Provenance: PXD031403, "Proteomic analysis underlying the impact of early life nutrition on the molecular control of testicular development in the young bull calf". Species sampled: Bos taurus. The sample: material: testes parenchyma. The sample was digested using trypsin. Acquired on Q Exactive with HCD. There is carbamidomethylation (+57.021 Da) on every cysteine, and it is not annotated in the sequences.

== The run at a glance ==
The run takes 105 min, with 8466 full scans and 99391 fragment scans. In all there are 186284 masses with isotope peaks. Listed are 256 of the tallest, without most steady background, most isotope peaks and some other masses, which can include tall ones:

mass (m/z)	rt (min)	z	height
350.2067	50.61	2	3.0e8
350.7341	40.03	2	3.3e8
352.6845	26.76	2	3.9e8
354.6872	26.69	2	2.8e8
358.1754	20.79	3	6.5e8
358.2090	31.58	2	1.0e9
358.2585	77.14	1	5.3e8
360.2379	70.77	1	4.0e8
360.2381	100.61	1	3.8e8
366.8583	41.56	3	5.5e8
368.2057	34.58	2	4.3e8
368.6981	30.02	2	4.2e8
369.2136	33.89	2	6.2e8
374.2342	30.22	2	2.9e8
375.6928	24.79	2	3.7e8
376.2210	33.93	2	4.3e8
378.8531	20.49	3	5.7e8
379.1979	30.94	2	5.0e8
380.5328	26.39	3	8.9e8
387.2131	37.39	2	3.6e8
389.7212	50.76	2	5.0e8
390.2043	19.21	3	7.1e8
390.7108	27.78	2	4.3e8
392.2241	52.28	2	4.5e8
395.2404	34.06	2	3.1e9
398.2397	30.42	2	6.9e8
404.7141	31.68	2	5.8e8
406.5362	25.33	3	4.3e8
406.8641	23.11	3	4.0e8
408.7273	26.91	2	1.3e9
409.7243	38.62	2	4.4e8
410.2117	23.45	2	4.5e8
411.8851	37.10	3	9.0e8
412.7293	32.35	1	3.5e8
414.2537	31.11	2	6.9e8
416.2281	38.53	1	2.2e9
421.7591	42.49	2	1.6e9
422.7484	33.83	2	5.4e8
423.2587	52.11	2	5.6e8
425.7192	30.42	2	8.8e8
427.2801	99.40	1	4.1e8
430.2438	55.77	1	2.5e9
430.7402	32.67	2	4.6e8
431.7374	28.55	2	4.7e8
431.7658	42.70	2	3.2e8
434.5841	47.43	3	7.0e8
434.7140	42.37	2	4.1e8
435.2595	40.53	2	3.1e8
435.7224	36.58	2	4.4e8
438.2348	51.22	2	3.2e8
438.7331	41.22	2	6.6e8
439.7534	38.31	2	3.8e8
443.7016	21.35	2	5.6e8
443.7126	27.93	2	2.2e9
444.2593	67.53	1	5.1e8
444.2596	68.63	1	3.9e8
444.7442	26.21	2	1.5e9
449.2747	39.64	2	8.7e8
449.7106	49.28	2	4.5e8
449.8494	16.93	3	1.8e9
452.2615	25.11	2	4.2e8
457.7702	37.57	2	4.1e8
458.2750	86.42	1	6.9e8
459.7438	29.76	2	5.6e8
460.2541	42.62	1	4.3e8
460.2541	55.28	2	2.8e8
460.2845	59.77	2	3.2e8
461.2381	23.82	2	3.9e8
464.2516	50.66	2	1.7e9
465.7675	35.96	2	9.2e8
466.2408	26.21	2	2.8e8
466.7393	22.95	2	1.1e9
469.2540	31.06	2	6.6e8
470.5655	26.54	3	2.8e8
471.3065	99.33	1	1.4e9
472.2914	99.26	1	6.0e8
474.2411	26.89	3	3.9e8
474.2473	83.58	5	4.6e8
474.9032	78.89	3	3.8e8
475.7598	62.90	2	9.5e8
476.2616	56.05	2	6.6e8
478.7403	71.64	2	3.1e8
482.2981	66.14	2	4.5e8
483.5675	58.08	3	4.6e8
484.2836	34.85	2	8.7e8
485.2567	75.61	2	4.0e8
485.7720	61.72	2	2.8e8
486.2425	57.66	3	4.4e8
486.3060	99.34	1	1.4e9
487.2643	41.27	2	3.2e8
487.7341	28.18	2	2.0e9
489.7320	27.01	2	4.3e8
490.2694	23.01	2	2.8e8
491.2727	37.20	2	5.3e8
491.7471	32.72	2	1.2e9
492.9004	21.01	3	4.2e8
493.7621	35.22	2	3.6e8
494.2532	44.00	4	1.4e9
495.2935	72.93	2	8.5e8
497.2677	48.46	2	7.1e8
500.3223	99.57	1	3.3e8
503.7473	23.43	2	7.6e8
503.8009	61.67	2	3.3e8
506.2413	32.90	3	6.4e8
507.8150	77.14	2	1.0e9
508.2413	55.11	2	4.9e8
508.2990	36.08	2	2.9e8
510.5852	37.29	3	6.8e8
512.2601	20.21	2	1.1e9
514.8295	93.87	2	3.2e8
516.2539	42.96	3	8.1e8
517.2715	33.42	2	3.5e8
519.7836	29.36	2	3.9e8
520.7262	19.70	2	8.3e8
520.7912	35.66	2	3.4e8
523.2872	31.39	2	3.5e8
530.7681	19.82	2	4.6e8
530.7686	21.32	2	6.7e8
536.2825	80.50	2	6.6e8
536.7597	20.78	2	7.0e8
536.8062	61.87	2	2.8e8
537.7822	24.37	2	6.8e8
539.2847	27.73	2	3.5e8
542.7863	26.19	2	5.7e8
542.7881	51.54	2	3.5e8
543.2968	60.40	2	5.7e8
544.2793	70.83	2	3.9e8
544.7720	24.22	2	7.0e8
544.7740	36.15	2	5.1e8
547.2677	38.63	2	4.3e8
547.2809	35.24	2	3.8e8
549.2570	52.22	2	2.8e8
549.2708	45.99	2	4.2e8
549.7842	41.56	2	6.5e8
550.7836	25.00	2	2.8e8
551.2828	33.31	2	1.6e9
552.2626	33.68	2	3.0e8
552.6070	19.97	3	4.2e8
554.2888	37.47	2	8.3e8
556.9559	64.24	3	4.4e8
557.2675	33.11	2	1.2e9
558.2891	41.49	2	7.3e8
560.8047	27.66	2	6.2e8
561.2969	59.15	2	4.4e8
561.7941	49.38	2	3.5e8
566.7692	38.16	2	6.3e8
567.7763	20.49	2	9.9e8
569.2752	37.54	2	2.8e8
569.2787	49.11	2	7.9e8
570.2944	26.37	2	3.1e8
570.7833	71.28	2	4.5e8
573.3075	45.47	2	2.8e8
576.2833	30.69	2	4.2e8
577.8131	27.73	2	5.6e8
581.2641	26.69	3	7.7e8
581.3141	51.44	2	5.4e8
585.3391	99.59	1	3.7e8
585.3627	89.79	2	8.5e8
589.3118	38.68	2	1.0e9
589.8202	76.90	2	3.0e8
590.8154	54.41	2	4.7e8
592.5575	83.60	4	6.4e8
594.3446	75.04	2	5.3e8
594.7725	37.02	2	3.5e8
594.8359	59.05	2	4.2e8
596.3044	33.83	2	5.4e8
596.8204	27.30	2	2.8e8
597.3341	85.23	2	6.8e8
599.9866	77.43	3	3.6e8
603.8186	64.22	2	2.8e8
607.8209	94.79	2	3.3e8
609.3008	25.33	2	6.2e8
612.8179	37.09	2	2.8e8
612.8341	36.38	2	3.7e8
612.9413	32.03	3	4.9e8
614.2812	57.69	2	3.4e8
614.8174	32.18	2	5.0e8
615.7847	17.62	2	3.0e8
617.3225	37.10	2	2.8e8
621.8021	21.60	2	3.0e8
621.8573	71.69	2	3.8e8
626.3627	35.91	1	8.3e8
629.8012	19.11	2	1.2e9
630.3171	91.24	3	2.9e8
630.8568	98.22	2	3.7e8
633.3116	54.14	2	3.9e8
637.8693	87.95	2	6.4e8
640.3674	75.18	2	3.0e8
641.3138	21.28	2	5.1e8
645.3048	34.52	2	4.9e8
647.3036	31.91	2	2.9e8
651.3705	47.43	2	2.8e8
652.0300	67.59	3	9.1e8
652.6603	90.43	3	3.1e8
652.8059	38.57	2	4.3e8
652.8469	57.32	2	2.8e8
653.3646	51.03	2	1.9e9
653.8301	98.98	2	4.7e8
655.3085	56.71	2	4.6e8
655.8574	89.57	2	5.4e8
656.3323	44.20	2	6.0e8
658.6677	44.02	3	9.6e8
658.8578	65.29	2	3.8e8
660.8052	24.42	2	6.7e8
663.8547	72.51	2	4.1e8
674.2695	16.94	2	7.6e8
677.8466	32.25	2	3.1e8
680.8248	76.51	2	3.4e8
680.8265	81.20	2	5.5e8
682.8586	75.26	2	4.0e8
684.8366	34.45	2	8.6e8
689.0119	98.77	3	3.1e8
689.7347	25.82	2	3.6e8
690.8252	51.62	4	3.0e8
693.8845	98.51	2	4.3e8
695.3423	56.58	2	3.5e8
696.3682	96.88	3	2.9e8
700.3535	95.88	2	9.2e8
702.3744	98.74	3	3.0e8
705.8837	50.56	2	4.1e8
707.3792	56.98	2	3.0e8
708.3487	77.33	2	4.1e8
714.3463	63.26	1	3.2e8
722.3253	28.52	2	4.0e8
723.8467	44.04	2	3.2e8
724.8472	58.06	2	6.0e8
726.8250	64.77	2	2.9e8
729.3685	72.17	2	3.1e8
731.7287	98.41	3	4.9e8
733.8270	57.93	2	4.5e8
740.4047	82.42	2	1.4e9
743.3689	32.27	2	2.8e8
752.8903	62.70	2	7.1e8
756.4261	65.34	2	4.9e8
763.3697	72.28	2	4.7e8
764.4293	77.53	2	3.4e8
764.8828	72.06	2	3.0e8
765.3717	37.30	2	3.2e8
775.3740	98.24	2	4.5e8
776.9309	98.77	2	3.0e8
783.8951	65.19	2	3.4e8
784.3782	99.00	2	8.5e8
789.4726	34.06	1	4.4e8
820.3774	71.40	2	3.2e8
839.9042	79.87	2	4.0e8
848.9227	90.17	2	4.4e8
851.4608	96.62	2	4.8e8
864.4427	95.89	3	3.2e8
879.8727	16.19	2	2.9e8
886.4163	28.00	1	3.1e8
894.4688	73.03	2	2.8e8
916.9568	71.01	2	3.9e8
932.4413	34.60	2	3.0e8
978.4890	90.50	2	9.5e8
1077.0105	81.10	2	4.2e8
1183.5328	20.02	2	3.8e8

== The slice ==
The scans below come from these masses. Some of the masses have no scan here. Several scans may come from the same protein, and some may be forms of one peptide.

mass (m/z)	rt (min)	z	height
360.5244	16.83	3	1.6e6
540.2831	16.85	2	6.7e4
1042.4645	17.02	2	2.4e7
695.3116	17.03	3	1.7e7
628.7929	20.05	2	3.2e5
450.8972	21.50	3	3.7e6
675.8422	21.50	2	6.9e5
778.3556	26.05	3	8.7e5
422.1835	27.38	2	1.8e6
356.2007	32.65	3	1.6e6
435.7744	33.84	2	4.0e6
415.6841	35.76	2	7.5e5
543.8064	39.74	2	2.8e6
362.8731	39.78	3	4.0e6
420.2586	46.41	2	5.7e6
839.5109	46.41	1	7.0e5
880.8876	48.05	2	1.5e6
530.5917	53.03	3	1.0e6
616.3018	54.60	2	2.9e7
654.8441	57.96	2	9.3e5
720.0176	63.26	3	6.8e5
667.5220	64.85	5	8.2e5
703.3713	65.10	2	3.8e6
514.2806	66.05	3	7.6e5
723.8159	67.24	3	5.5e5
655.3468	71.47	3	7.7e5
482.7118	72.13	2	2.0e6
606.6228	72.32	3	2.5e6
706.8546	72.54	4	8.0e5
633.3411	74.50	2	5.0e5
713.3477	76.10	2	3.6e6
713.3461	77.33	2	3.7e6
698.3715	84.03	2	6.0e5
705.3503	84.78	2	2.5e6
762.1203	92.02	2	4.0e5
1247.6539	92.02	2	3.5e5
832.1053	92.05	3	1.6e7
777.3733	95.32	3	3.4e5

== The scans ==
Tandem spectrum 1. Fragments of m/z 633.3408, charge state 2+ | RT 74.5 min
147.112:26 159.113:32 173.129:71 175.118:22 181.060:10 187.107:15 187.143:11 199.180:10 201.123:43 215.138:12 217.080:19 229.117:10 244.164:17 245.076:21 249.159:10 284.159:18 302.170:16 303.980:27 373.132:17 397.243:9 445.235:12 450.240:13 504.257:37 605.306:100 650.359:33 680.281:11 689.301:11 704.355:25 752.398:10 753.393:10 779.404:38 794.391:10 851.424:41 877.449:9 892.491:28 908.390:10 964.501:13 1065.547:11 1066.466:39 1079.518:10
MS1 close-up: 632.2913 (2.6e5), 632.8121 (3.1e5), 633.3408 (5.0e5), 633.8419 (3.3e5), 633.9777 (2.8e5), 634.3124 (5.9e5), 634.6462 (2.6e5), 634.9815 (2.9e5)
Interpretation: SLTIFGTGDNLK
Est. probability: 0.90
Source protein: UPF0415 protein C7orf25 homolog (Q1LZE8)
Fragment ions: 147.112 y1, 704.355 y7, 851.424 y8, 964.501 y9, 1065.547 y10, 201.123 b2, 302.170 b3, 284.159 b3-H2O, 397.243 b4-H2O, 173.129 a2
Further peaks fit a co-eluting peptide: DEQLESLFQR/2 at m/z 632.81, with 175.118 y1, 245.076 b2, 373.132 b3, 450.240 y3, 650.359 y5, 779.404 y6, 892.491 y7

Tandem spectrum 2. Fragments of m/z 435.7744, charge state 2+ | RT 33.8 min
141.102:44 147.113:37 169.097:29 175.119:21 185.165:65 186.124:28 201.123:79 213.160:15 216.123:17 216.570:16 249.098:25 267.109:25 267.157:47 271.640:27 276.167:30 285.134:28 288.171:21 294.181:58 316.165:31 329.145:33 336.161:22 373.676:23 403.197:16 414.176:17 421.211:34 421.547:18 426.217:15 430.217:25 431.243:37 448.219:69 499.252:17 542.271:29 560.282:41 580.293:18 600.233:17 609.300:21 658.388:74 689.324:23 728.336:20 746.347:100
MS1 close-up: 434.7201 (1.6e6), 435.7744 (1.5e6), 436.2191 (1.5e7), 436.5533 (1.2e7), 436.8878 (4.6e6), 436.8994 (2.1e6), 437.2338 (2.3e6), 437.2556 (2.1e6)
Interpretation: VIVNNALK
Est. probability: 0.85
Source protein: Sad1 and UNC84 domain containing 1 (SUN1, A0AAA9TPL0)
Fragment ions: 147.113 y1, 658.388 y6, 213.160 b2, 185.165 a2

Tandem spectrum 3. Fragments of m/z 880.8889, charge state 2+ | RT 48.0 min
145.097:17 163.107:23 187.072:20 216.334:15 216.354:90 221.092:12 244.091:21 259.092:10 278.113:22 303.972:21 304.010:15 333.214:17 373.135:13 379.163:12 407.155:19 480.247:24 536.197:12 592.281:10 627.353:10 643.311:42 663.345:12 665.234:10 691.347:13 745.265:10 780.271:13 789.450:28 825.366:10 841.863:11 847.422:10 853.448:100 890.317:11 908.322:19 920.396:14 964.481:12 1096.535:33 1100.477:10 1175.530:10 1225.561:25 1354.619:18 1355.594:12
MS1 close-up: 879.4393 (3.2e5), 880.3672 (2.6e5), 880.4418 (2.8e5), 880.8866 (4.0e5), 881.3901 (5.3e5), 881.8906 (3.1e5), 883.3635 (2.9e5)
Interpretation: YGGEEEDQPIYM(diox)AVK
Est. probability: 0.85
Source protein: Neudesin (NENF, Q1JQA5)
Fragment ions: 480.247 y4, 643.311 y5, 853.448 y7, 1096.535 y9, 1225.561 y10, 1354.619 y11, 221.092 b2, 278.113 b3, 407.155 b4, 536.197 b5, 665.234 b6, 780.271 b7, 908.322 b8, 964.481 y8-NH3, 890.317 b8-H2O, 379.163 a4, 187.072 internal GE, 244.091 internal DQ, 259.092 internal EE, 373.135 internal EDQ

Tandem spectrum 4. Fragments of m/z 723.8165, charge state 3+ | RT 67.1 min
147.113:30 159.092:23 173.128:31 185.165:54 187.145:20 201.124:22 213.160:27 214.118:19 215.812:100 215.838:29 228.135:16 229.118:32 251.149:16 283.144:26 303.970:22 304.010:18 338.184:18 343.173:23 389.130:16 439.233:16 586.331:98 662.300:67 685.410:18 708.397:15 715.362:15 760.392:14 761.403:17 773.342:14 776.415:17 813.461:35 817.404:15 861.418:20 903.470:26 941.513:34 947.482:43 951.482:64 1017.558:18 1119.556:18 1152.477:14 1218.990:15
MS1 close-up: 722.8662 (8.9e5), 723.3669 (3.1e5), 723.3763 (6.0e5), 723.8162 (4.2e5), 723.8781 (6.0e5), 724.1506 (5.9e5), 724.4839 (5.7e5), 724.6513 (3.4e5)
Interpretation: not identified

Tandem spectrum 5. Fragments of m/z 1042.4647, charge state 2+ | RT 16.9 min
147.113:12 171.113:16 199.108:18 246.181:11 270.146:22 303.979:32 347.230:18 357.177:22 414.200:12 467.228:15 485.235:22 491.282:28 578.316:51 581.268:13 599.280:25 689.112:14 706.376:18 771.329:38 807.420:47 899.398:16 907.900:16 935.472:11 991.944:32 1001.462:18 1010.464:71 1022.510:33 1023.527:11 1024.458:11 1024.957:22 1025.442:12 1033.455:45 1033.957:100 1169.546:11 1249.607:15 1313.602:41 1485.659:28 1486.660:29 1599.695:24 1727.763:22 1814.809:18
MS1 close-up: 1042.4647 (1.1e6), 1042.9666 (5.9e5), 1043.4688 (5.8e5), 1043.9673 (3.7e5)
Interpretation: TPASGANGDGSM(ox)SQTQSGSTVK
Est. probability: 0.99
Source protein: Protease 1 (P15636, Achromobacter lyticus), a common contaminant
Fragment ions: 147.113 y1, 246.181 y2, 347.230 y3, 491.282 y5, 578.316 y6, 706.376 y7, 807.420 y8, 935.472 y9, 1022.510 y10, 1169.546 y11, 1313.602 y13, 1485.659 y15, 1599.695 y16, 1727.763 y18, 1814.809 y19, 907.900 y19++, 991.944 y21++, 199.108 b2, 270.146 b3, 357.177 b4, 414.200 b5, 485.235 b6, 599.280 b7, 771.329 b9, 1249.607 y13-CH4SO, 899.398 y19-NH3++, 467.228 b6-H2O, 581.268 b7-H2O, 171.113 a2, 1010.464 p-CH4SO++, 1033.455 p-H2O++, 1033.957 p-NH3++, 1486.660 y15 iso1

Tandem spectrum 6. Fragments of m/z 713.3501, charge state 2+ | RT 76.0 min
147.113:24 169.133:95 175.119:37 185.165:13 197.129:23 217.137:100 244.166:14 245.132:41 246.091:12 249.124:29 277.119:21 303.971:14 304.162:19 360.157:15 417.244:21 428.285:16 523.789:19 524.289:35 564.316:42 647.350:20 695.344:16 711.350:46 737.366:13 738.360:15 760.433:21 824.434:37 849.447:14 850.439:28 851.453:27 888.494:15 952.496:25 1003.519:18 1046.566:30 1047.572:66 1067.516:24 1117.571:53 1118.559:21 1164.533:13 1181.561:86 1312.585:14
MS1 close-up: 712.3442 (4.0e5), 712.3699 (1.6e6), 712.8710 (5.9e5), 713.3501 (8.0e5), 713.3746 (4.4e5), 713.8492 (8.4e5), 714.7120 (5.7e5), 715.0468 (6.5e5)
Interpretation: IMNDQLM(ox)FLER
Est. probability: 0.99
Source protein: glutamate carboxypeptidase II (FOLH1, F1MUP1)
Fragment ions: 175.119 y1, 304.162 y2, 417.244 y3, 564.316 y4, 711.350 y5, 824.434 y6, 952.496 y7, 1067.516 y8, 1181.561 y9, 1312.585 y10, 245.132 b2, 647.350 y5-CH4SO, 760.433 y6-CH4SO, 888.494 y7-CH4SO, 1003.519 y8-CH4SO, 1164.533 y9-NH3, 217.137 a2, 246.091 internal MN

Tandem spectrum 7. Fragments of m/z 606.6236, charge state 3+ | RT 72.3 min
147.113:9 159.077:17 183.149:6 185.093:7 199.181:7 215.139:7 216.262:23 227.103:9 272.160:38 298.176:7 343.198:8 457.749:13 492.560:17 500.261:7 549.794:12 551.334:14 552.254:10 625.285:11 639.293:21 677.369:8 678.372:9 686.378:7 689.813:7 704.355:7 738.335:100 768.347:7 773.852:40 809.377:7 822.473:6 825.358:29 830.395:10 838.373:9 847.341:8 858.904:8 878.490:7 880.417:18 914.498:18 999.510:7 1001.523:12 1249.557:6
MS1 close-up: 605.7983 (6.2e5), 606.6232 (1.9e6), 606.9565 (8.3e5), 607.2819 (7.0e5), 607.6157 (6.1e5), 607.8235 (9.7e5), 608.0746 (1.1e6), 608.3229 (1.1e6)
Interpretation: unknown

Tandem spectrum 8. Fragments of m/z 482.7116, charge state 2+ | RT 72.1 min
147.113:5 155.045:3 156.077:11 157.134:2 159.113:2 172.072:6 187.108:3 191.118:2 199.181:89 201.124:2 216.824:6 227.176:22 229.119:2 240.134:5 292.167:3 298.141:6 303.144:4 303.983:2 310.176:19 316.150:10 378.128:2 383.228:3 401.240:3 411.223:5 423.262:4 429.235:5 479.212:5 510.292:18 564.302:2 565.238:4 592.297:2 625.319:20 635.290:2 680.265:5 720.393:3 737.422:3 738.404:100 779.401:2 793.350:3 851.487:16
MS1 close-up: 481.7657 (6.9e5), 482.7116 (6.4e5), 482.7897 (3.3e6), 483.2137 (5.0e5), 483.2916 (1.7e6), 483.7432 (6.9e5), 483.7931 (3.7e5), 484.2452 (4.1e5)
Interpretation: GNLDDFFH
Est. probability: 0.85
Source protein: Fibrinogen alpha chain (FGA, P02672)
Fragment ions: 156.077 y1, 303.144 y2, 565.238 y4, 680.265 y5, 793.350 y6, 172.072 b2, 155.045 b2-NH3

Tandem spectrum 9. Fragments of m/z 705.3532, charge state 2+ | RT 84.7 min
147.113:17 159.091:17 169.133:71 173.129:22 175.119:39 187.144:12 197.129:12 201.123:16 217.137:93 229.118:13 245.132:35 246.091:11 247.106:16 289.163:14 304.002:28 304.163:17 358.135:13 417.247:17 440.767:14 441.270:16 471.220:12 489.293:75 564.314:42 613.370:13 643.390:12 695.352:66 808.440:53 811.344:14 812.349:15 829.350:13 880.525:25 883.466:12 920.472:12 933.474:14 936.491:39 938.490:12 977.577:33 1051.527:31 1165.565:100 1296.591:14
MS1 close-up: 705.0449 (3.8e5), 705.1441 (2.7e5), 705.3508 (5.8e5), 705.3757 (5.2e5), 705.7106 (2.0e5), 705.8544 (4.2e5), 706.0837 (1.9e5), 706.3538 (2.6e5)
Relative to scan 6, the neutral mass is about 15.99 Da lighter. The peaks in common include scan 6's b2, y1, y2, y3 and y4. Moved by the same mass: that scan's y5 to 695.352, y6 to 808.440, y7 to 936.491, y8 to 1051.527, y9 to 1165.565.
Interpretation: IMNDQLMFLER
Est. probability: 0.99
Source protein: glutamate carboxypeptidase II (FOLH1, F1MUP1)
Fragment ions: 175.119 y1, 304.163 y2, 417.247 y3, 564.314 y4, 695.352 y5, 808.440 y6, 936.491 y7, 1051.527 y8, 1165.565 y9, 1296.591 y10, 245.132 b2, 829.350 b7-NH3, 217.137 a2, 246.091 internal MN, 358.135 internal NDQ, 471.220 internal NDQL

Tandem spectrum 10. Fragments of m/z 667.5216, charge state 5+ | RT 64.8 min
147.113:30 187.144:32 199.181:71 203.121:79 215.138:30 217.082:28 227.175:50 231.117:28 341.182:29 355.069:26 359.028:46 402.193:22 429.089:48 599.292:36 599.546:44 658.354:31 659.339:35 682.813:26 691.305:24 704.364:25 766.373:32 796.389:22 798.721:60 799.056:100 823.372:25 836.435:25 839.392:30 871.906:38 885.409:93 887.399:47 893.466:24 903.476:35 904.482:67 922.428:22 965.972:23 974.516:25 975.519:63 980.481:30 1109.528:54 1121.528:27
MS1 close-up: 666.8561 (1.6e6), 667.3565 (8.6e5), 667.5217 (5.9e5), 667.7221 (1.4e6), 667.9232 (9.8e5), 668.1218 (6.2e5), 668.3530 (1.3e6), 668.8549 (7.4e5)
Interpretation: VDDHGTTLTPAASHPNQPLQVGDEAFHWHR
Est. probability: 0.60
Source protein: Sad1 and UNC84 domain containing 1 (SUN1, A0AAA9TPL0), if the peptide is right
Fragment ions: 796.389 y13++, 965.972 y16++, 766.373 y20+++, 798.721 y21+++, 839.392 b8, 871.906 b17++, 682.813 y11-NH3++, 922.428 b9-H2O, 799.056 y21+++ iso1

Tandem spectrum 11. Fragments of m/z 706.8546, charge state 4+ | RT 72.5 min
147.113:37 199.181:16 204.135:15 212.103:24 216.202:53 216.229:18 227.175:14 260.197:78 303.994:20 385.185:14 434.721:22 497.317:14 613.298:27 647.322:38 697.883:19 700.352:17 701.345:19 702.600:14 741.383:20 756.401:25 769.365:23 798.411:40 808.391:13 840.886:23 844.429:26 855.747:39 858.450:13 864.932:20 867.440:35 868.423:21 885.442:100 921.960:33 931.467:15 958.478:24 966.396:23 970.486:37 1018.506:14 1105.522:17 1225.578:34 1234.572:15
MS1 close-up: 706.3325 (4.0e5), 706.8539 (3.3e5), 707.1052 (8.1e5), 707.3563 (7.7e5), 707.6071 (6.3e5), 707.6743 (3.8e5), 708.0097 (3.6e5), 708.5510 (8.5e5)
Interpretation: RILNEDGSPNLDFKPEDQPHFDIK
Est. probability: 0.90
Source protein: Neudesin (NENF, Q1JQA5)
Fragment ions: 147.113 y1, 260.197 y2, 756.401 y6, 1225.578 y10, 613.298 y10++, 808.391 y13++, 864.932 y14++, 921.960 y15++, 970.486 y16++, 647.322 y16+++, 497.317 b4, 741.383 b6, 798.411 b7, 885.442 b8, 855.747 b22+++, 867.440 b8-H2O, 868.423 b8-NH3, 702.600 p-NH3++++, 199.181 internal IL-CO, 212.103 internal PN, 227.175 internal IL
Further peaks fit a co-eluting peptide: HTFSGVASVESSSGEAFHVGK/3 at m/z 707.34, with 204.135 y2, 844.429 y8, 931.467 y9, 1105.522 y11, 1234.572 y12

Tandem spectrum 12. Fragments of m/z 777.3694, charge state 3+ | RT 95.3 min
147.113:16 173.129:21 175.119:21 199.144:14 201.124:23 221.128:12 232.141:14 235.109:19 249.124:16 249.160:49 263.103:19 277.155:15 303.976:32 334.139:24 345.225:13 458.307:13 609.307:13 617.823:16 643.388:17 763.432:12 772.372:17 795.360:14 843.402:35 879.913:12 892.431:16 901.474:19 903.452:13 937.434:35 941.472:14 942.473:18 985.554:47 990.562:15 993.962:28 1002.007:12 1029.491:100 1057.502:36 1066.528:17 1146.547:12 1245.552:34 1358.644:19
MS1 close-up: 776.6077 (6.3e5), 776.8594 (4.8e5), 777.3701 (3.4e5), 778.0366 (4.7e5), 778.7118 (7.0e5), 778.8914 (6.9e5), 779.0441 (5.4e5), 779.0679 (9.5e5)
Interpretation: DFAVYGLENEYQEEGQLLGR
Est. probability: 0.90
Source protein: Sad1 and UNC84 domain containing 1 (SUN1, A0AAA9TPL0)
Fragment ions: 175.119 y1, 232.141 y2, 345.225 y3, 458.307 y4, 643.388 y6, 901.474 y8, 263.103 b2, 334.139 b3, 235.109 a2

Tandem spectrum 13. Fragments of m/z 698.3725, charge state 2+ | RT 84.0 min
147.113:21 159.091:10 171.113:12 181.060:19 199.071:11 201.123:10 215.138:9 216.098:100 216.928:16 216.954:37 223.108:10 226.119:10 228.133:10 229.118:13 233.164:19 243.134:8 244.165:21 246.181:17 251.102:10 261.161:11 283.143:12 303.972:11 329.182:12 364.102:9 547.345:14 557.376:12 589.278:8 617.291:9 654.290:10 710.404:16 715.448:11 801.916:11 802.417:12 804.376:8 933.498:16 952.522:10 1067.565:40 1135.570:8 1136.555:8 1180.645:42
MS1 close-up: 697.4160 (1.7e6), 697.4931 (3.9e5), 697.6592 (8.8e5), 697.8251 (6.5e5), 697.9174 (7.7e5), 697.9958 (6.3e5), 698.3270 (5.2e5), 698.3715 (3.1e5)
Interpretation: SQIDELYSTIKV
Est. probability: 0.99
Source protein: Long-chain-fatty-acid--CoA ligase (ACSL1, A0AAA9TPD6)
Fragment ions: 246.181 y2, 547.345 y5, 710.404 y6, 952.522 y8, 1067.565 y9, 1180.645 y10, 216.098 b2, 329.182 b3, 199.071 b2-NH3, 201.123 internal ID-CO, 215.138 internal TI, 223.108 internal YS-CO, 229.118 internal ID, 243.134 internal EL, 251.102 internal YS

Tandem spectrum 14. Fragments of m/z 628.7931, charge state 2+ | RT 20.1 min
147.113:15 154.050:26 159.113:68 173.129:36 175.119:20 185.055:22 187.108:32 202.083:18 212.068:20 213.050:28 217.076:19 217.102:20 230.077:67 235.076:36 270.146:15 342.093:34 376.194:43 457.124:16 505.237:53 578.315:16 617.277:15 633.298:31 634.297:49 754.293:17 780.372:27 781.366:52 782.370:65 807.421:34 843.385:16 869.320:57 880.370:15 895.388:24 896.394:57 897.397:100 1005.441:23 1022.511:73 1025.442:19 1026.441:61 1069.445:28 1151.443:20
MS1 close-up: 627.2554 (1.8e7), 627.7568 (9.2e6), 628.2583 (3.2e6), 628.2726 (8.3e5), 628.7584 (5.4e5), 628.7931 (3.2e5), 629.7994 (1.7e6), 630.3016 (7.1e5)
Against scan 5, the neutral mass is about 827.34 Da lighter. The peaks in common include that scan's y1, y6, y8 and y10.
Interpretation: SM(ox)SQTQSGSTVK
Est. probability: 0.65
Source protein: Protease 1 (P15636, Achromobacter lyticus), a common contaminant, if the peptide is right
Fragment ions: 147.113 y1, 578.315 y6, 807.421 y8, 1022.511 y10, 235.076 b2

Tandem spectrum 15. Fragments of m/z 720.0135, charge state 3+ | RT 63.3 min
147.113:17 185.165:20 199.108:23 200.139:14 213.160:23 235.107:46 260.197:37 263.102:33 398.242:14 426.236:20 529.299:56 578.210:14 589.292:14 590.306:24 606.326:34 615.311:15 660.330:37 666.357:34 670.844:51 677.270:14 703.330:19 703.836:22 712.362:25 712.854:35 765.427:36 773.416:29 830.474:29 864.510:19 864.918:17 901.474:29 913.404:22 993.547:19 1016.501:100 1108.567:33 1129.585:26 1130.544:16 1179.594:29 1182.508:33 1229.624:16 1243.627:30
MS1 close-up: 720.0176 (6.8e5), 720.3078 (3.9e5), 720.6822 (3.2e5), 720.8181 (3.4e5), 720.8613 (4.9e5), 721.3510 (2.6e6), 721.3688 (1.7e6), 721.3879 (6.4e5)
Interpretation: unknown

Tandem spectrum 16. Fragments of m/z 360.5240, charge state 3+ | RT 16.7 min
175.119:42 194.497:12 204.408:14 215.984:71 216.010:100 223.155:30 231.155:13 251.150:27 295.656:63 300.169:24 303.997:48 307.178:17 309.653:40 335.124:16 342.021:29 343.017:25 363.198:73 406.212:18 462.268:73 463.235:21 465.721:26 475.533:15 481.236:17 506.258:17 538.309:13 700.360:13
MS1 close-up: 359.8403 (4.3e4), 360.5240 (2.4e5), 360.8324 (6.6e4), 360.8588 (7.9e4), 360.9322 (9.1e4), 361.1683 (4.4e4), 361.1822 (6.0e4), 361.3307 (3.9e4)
Interpretation: HLETHVSTR
Est. probability: 0.99
Source protein: Sad1 and UNC84 domain containing 1 (SUN1, A0AAA9TPL0)
Fragment ions: 175.119 y1, 363.198 y3, 462.268 y4, 300.169 y5++, 700.360 y6, 251.150 b2, 481.236 b4, 309.653 b5++, 406.212 y7-H2O++, 463.235 b4-H2O, 223.155 a2

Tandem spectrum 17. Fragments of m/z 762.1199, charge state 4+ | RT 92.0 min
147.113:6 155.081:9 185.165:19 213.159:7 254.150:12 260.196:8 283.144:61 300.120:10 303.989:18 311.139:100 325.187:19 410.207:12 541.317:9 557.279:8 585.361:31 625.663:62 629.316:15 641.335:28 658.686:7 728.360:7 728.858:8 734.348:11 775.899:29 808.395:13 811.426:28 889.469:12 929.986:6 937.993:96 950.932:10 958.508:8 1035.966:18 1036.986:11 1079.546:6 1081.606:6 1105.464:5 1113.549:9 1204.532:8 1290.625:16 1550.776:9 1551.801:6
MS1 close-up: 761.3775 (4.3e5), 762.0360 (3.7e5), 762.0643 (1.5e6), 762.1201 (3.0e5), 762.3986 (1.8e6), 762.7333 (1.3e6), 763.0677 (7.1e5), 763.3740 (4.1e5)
Interpretation: unknown

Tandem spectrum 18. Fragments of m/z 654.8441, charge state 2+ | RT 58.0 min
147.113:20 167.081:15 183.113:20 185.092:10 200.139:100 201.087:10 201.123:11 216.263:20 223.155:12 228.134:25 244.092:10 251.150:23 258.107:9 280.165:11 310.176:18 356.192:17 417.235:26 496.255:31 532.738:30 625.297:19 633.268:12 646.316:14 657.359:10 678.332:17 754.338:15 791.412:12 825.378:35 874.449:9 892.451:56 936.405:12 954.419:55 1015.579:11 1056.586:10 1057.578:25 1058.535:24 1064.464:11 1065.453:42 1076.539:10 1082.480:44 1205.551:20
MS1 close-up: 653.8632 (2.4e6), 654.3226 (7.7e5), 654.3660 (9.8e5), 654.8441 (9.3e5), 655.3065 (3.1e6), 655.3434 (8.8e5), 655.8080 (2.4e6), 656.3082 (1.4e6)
Interpretation: GIHTSPLGEPSLT
Est. probability: 0.75
Source protein: Fibrinogen alpha chain (FGA, P02672), if the peptide is right
Fragment ions: 417.235 y4, 496.255 b5, 892.451 b9, 1076.539 b11, 874.449 b9-H2O, 1058.535 b11-H2O

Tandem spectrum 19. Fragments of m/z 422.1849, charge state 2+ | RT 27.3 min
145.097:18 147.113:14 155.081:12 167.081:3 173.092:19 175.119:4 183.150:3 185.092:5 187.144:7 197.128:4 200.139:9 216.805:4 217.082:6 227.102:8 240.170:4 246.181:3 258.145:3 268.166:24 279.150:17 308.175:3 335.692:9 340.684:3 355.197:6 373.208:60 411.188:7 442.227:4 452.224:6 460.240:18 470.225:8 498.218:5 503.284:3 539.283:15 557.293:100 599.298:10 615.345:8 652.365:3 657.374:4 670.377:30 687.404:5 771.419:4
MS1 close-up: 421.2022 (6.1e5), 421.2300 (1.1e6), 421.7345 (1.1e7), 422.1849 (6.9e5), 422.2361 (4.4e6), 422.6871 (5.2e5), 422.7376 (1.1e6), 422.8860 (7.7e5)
Interpretation: unassigned
Several fragments fit a peptide of similar m/z: ATLPSPEK/2 at m/z 421.73, with 147.113 y1, 173.092 b2, 373.208 y3, 460.240 y4, 557.293 y5, 670.377 y6, 771.419 y7

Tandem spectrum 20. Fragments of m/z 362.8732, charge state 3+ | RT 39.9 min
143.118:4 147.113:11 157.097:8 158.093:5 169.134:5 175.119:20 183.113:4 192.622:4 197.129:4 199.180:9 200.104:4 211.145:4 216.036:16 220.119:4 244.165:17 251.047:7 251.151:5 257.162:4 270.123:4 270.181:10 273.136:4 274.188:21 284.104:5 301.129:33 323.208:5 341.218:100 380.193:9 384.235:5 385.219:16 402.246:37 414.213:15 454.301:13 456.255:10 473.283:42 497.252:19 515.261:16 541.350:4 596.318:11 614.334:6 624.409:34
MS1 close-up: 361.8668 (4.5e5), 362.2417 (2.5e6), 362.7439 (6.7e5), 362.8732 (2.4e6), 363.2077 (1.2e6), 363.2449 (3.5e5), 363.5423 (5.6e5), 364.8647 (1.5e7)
Interpretation: YHLTVAQVR
Est. probability: 0.99
Source protein: glutamate carboxypeptidase II (FOLH1, F1MUP1)
Fragment ions: 175.119 y1, 274.188 y2, 402.246 y3, 473.283 y4, 301.129 b2, 414.213 b3, 515.261 b4, 614.334 b5, 158.093 y1-NH3, 257.162 y2-NH3, 384.235 y3-H2O, 385.219 y3-NH3, 456.255 y4-NH3, 497.252 b4-H2O, 596.318 b5-H2O, 273.136 a2, 200.104 internal AQ, 251.151 internal HL
Further peaks fit a co-eluting peptide: VGIIPPK/2 at m/z 362.24, with 147.113 y1, 157.097 b2, 244.165 y2, 270.181 b3, 341.218 y3, 454.301 y4, 624.409 y6

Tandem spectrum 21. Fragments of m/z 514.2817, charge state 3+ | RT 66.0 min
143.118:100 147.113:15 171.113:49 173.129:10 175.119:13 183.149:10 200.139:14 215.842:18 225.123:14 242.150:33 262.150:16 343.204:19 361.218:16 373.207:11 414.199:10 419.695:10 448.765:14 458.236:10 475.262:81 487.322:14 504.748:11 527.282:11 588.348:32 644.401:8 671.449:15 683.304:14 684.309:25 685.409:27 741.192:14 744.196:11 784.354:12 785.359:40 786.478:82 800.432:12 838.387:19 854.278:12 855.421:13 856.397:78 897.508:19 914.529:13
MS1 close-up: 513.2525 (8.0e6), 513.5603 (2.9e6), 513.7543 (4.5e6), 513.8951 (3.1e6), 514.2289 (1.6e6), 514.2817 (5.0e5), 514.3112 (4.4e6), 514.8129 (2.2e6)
Interpretation: not identified

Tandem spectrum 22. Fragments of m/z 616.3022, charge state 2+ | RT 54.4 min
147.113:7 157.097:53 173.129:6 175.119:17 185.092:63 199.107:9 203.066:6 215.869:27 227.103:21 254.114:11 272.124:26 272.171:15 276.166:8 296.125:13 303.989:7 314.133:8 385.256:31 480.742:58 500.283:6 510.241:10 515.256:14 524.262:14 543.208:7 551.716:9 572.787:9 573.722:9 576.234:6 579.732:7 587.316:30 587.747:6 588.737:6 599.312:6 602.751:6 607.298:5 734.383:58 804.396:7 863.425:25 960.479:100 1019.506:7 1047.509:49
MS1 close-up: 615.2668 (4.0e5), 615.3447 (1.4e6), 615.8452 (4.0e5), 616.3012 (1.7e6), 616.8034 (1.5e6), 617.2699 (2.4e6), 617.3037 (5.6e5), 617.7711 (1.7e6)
Interpretation: SPSPEFSDLPR
Est. probability: 0.99
Source protein: glutamate carboxypeptidase II (FOLH1, F1MUP1)
Fragment ions: 175.119 y1, 272.171 y2, 385.256 y3, 500.283 y4, 587.316 y5, 734.383 y6, 863.425 y7, 960.479 y8, 480.742 y8++, 1047.509 y9, 524.262 y9++, 572.787 y10++, 185.092 b2, 272.124 b3, 515.256 y9-H2O++, 254.114 b3-H2O, 157.097 a2, 607.298 p-H2O++, 199.107 internal PE-CO, 203.066 internal SD, 227.103 internal PE, 296.125 internal SPE-H2O, 314.133 internal SPE, 576.234 internal PEFSD

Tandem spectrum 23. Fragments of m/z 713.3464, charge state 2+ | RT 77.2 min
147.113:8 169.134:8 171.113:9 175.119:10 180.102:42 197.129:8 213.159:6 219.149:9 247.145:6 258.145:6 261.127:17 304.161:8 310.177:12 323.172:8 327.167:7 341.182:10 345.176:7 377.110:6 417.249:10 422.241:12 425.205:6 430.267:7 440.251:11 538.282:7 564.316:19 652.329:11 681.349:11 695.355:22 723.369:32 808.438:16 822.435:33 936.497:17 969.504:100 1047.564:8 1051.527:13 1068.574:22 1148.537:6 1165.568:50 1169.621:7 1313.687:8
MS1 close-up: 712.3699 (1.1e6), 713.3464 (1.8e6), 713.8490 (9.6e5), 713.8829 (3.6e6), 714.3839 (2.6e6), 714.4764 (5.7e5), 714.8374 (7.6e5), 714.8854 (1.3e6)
The same precursor as scan 6. A modification may sit on another residue here, which would move the fragments between the two sites. Shared peaks include scan 6's y1, y2, y3 and y4.
Interpretation: IM(ox)NDQLMFLER
Est. probability: 0.99
Source protein: glutamate carboxypeptidase II (FOLH1, F1MUP1)
Fragment ions: 175.119 y1, 304.161 y2, 417.249 y3, 564.316 y4, 695.355 y5, 808.438 y6, 936.497 y7, 1051.527 y8, 1165.568 y9, 261.127 b2, 1148.537 y9-NH3, 197.129 b2-CH4SO, 681.349 p-CH4SO++, 377.110 internal M(ox)ND
Further peaks fit a co-eluting peptide: LGSTVFVANLDYK/2 at m/z 713.88, with 147.113 y1, 171.113 b2, 258.145 b3, 310.177 y2, 425.205 y3, 652.329 y5, 723.369 y6, 822.435 y7, 969.504 y8, 1068.574 y9, 1169.621 y10

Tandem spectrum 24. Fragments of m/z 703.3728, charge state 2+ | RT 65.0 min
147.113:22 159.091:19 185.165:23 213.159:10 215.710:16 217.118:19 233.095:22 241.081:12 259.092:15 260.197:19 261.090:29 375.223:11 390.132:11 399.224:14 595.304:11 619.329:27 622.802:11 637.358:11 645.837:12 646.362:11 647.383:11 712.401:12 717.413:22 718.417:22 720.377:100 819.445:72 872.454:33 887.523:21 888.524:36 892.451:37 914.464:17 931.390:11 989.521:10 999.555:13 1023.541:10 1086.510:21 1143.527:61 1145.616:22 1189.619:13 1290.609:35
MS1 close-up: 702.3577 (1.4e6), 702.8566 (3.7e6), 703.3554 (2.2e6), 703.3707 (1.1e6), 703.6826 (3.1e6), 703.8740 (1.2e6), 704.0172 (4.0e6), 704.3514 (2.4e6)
Interpretation: GIHTSPLGEPSLTP
Est. probability: 0.90
Source protein: Fibrinogen alpha chain (FGA, P02672)
Fragment ions: 217.118 y2, 892.451 b9, 1189.619 b12, 645.837 b13++, 399.224 y4-H2O
Further peaks fit a co-eluting peptide: IVDRIDSDGDGFVTTEELK/3 at m/z 703.68, with 147.113 y1, 213.159 b2, 260.197 y2, 619.329 y5, 712.401 b6, 720.377 y6, 819.445 y7, 1023.541 y9, 1086.510 b10, 1143.527 b11

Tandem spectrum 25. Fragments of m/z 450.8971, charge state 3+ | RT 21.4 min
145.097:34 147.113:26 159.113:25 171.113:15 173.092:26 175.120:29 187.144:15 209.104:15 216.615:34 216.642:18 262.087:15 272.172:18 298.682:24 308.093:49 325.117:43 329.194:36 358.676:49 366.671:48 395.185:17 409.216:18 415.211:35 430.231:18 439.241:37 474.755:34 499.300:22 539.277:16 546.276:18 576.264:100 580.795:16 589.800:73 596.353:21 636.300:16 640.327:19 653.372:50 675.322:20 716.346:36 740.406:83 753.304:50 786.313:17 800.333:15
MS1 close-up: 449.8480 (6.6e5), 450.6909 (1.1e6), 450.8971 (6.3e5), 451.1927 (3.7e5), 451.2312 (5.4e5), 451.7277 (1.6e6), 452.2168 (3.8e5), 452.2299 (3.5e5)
Interpretation: ATTEAHSGPGIGPR
Est. probability: 0.99
Source protein: CKLF like MARVEL transmembrane domain containing 6 (CMTM6, F1N680)
Fragment ions: 175.120 y1, 272.172 y2, 329.194 y3, 499.300 y5, 596.353 y6, 298.682 y6++, 653.372 y7, 740.406 y8, 439.241 y9++, 474.755 y10++, 539.277 y11++, 589.800 y12++, 640.327 y13++, 173.092 b2, 430.231 y9-H2O++, 580.795 y12-H2O++, 145.097 a2, 171.113 internal GI, 209.104 internal AH

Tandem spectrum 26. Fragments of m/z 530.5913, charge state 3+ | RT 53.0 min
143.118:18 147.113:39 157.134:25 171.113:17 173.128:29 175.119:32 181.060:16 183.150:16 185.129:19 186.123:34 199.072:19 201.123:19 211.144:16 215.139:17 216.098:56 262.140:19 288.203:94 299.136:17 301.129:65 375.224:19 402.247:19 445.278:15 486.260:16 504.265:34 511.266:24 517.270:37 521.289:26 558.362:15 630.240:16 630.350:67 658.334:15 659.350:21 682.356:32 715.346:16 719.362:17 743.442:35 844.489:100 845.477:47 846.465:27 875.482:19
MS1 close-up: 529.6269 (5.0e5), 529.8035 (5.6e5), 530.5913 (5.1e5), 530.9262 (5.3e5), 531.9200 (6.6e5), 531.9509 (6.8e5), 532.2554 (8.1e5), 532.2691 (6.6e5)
Interpretation: YHPLFGNQEELDK
Est. probability: 0.99
Source protein: Arf-GAP with Rho-GAP domain, ANK repeat and PH domain-containing protein 1 (ARAP1, A0AAA9SWJ0)
Fragment ions: 147.113 y1, 262.140 y2, 375.224 y3, 504.265 y4, 301.129 b2, 511.266 b4, 658.334 b5, 486.260 y4-H2O

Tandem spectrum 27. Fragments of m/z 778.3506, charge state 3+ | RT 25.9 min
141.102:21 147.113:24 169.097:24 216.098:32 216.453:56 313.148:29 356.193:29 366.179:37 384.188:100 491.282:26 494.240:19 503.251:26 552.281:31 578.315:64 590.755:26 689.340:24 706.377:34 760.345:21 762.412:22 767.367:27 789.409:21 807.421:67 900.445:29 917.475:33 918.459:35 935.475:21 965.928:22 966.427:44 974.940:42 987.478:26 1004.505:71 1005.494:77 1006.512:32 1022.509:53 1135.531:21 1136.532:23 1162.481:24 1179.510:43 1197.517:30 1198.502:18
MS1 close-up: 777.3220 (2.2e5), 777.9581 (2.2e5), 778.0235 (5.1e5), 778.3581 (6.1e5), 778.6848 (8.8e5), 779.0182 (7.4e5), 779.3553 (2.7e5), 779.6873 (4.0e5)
Interpretation: none found

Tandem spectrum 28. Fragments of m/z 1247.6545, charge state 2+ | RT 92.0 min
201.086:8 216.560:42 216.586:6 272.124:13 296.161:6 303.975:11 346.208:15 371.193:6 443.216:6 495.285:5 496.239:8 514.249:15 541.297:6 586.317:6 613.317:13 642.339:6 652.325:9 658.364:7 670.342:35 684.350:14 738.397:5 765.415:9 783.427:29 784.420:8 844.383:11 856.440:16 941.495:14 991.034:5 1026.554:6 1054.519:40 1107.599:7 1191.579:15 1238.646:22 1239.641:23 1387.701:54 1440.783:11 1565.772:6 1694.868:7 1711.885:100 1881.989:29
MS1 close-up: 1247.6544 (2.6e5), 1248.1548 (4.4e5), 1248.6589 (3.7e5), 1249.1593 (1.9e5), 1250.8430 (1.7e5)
Interpretation: EIAEAVGLPNIPVHPIGYYDAQK
Est. probability: 0.90
Source protein: glutamate carboxypeptidase II (FOLH1, F1MUP1)
Fragment ions: 346.208 y3, 844.383 y7, 1054.519 y9, 1191.579 y10, 1387.701 y12, 1711.885 y15, 856.440 y15++, 1881.989 y17, 941.495 y17++, 991.034 y18++, 1026.554 y19++, 443.216 b4, 514.249 b5, 613.317 b6, 670.342 b7, 783.427 b8, 1107.599 b11, 1440.783 b14, 1694.868 y15-NH3, 296.161 b3-H2O, 496.239 b5-H2O, 652.325 b7-H2O, 765.415 b8-H2O, 1238.646 p-H2O++, 201.086 internal AE, 272.124 internal AEA, 371.193 internal AEAV, 658.364 internal PNIPVH

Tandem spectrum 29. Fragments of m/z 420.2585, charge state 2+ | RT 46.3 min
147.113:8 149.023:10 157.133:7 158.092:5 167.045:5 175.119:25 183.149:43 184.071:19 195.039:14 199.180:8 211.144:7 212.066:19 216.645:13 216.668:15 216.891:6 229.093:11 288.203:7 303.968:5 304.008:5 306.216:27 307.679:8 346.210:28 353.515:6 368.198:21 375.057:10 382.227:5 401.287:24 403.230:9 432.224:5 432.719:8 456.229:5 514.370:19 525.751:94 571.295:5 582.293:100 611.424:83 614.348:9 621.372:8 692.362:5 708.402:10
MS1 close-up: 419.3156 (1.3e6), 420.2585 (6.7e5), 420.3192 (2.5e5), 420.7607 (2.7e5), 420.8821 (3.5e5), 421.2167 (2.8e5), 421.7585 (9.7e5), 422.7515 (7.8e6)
Interpretation: NNPILLR
Est. probability: 0.99
Source protein: glutamate carboxypeptidase II (FOLH1, F1MUP1)
Fragment ions: 175.119 y1, 288.203 y2, 401.287 y3, 514.370 y4, 611.424 y5, 306.216 y5++, 229.093 b2, 158.092 y1-NH3, 212.066 b2-NH3

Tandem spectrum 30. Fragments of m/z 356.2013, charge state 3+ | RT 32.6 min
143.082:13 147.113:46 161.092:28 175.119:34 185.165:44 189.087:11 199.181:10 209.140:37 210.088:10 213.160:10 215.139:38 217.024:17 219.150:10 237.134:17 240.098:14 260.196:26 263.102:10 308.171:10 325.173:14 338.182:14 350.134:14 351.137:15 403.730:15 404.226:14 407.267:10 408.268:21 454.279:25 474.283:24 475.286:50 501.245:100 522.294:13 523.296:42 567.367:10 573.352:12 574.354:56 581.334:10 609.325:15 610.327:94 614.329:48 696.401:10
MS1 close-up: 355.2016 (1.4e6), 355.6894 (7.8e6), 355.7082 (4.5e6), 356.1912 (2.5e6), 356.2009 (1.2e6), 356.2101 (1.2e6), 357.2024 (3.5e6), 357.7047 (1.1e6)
Interpretation: LEQELGHLK
Est. probability: 0.99
Source protein: Sad1 and UNC84 domain containing 1 (SUN1, A0AAA9TPL0)
Fragment ions: 147.113 y1, 260.196 y2, 454.279 y4, 567.367 y5, 696.401 y6, 403.730 y7-H2O++, 404.226 y7-NH3++, 215.139 a2

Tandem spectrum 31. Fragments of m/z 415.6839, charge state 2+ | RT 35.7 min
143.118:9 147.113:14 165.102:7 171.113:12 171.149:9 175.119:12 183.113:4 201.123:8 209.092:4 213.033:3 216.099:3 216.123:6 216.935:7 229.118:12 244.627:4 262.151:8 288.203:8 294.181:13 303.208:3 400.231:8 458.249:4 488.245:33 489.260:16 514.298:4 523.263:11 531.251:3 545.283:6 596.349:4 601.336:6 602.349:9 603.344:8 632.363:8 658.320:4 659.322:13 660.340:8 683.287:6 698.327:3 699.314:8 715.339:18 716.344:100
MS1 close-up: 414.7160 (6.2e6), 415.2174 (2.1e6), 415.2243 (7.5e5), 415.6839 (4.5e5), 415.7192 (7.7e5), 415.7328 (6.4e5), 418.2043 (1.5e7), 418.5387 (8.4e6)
Interpretation: unassigned

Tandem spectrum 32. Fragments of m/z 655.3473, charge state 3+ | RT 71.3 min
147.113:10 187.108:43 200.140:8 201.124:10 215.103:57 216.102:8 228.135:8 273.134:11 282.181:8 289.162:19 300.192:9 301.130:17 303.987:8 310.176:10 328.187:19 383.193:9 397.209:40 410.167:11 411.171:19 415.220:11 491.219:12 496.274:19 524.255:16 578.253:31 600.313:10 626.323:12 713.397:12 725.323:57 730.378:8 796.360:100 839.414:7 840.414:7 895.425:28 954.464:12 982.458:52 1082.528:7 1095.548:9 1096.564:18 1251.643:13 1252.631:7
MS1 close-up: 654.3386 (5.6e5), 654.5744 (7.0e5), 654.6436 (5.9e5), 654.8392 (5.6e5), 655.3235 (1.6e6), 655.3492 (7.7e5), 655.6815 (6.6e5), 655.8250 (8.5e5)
Interpretation: HYSVILPTVSHSSFVYK
Est. probability: 0.90
Source protein: Arf-GAP with Rho-GAP domain, ANK repeat and PH domain-containing protein 1 (ARAP1, A0AAA9SWJ0)
Fragment ions: 147.113 y1, 310.176 y2, 730.378 y6, 954.464 y8, 1251.643 y11, 626.323 y11++, 301.130 b2, 600.313 b5, 713.397 b6, 273.134 a2
Further peaks fit a co-eluting peptide: DVLSVAFSSDNR/2 at m/z 655.32, with 215.103 b2, 289.162 y2, 328.187 b3, 415.220 b4, 491.219 y4, 578.253 y5, 725.323 y6, 796.360 y7, 895.425 y8, 982.458 y9, 1095.548 y10

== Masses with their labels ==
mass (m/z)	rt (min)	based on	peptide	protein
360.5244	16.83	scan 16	HLETHVSTR	SUN1
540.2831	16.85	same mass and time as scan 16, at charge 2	HLETHVSTR	SUN1
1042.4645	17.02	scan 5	TPASGANGDGSM(ox)SQTQSGSTVK	Protease 1 (P15636) of Achromobacter lyticus, a contaminant
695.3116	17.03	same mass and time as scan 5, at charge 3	TPASGANGDGSM(ox)SQTQSGSTVK	Protease 1 (P15636) of Achromobacter lyticus, a contaminant
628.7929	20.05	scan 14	SM(ox)SQTQSGSTVK (uncertain)	Protease 1 (P15636) of Achromobacter lyticus, a contaminant, if the peptide is right
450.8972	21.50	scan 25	ATTEAHSGPGIGPR	CMTM6
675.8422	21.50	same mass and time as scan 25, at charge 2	ATTEAHSGPGIGPR	CMTM6
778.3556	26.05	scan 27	unlabelled	-
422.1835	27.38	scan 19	unlabelled	-
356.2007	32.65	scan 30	LEQELGHLK	SUN1
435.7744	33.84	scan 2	VIVNNALK	SUN1
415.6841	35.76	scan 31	unlabelled	-
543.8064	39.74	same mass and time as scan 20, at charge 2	YHLTVAQVR	FOLH1
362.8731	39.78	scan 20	YHLTVAQVR	FOLH1
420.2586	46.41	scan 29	NNPILLR	FOLH1
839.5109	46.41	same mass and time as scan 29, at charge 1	NNPILLR	FOLH1
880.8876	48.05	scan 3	YGGEEEDQPIYM(diox)AVK	NENF
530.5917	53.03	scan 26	YHPLFGNQEELDK	ARAP1
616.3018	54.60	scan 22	SPSPEFSDLPR	FOLH1
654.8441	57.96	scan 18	GIHTSPLGEPSLT (uncertain)	FGA, if the peptide is right
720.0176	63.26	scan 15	unlabelled	-
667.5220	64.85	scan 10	VDDHGTTLTPAASHPNQPLQVGDEAFHWHR (uncertain)	SUN1, if the peptide is right
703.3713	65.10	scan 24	GIHTSPLGEPSLTP	FGA
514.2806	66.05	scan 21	unlabelled	-
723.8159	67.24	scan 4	unlabelled	-
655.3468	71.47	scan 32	HYSVILPTVSHSSFVYK	ARAP1
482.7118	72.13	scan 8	GNLDDFFH	FGA
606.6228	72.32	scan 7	unlabelled	-
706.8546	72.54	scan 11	RILNEDGSPNLDFKPEDQPHFDIK	NENF
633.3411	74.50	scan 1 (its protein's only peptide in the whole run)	SLTIFGTGDNLK	UPF0415 protein C7orf25 homolog (Q1LZE8) (rests on one peptide)
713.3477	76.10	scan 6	IMNDQLM(ox)FLER	FOLH1
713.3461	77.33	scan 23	IM(ox)NDQLMFLER	FOLH1
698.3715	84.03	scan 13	SQIDELYSTIKV	ACSL1
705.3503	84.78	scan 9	IMNDQLMFLER	FOLH1
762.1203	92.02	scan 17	unlabelled	-
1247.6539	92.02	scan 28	EIAEAVGLPNIPVHPIGYYDAQK	FOLH1
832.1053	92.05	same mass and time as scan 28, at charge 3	EIAEAVGLPNIPVHPIGYYDAQK	FOLH1
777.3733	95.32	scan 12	DFAVYGLENEYQEEGQLLGR	SUN1

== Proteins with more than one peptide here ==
- Scans 2, 12, 16 and 30: 4 peptides of Sad1 and UNC84 domain containing 1 (SUN1, A0AAA9TPL0). These scans cover residues 303-311, 594-602, 713-720 and 828-847 of its 900 residues. Scan 10 may belong here too.
- Scans 3 and 11: 2 peptides of Neudesin (NENF, Q1JQA5). These scans cover residues 52-66 and 143-166 of its 169 residues.
- Scans 6, 9, 20, 22, 23, 28 and 29: 5 peptides of glutamate carboxypeptidase II (FOLH1, F1MUP1). These scans cover residues 286-308, 505-515, 576-584 and 660-677 of its 754 residues.
- Scans 8 and 24: 2 peptides of Fibrinogen alpha chain (FGA, P02672). These scans cover residues 500-507 and 602-615 of its 615 residues. Scan 18 may belong here too.
- Scans 26 and 32: 2 peptides of Arf-GAP with Rho-GAP domain, ANK repeat and PH domain-containing protein 1 (ARAP1, A0AAA9SWJ0). These scans cover residues 942-954 and 1026-1042 of its 1740 residues.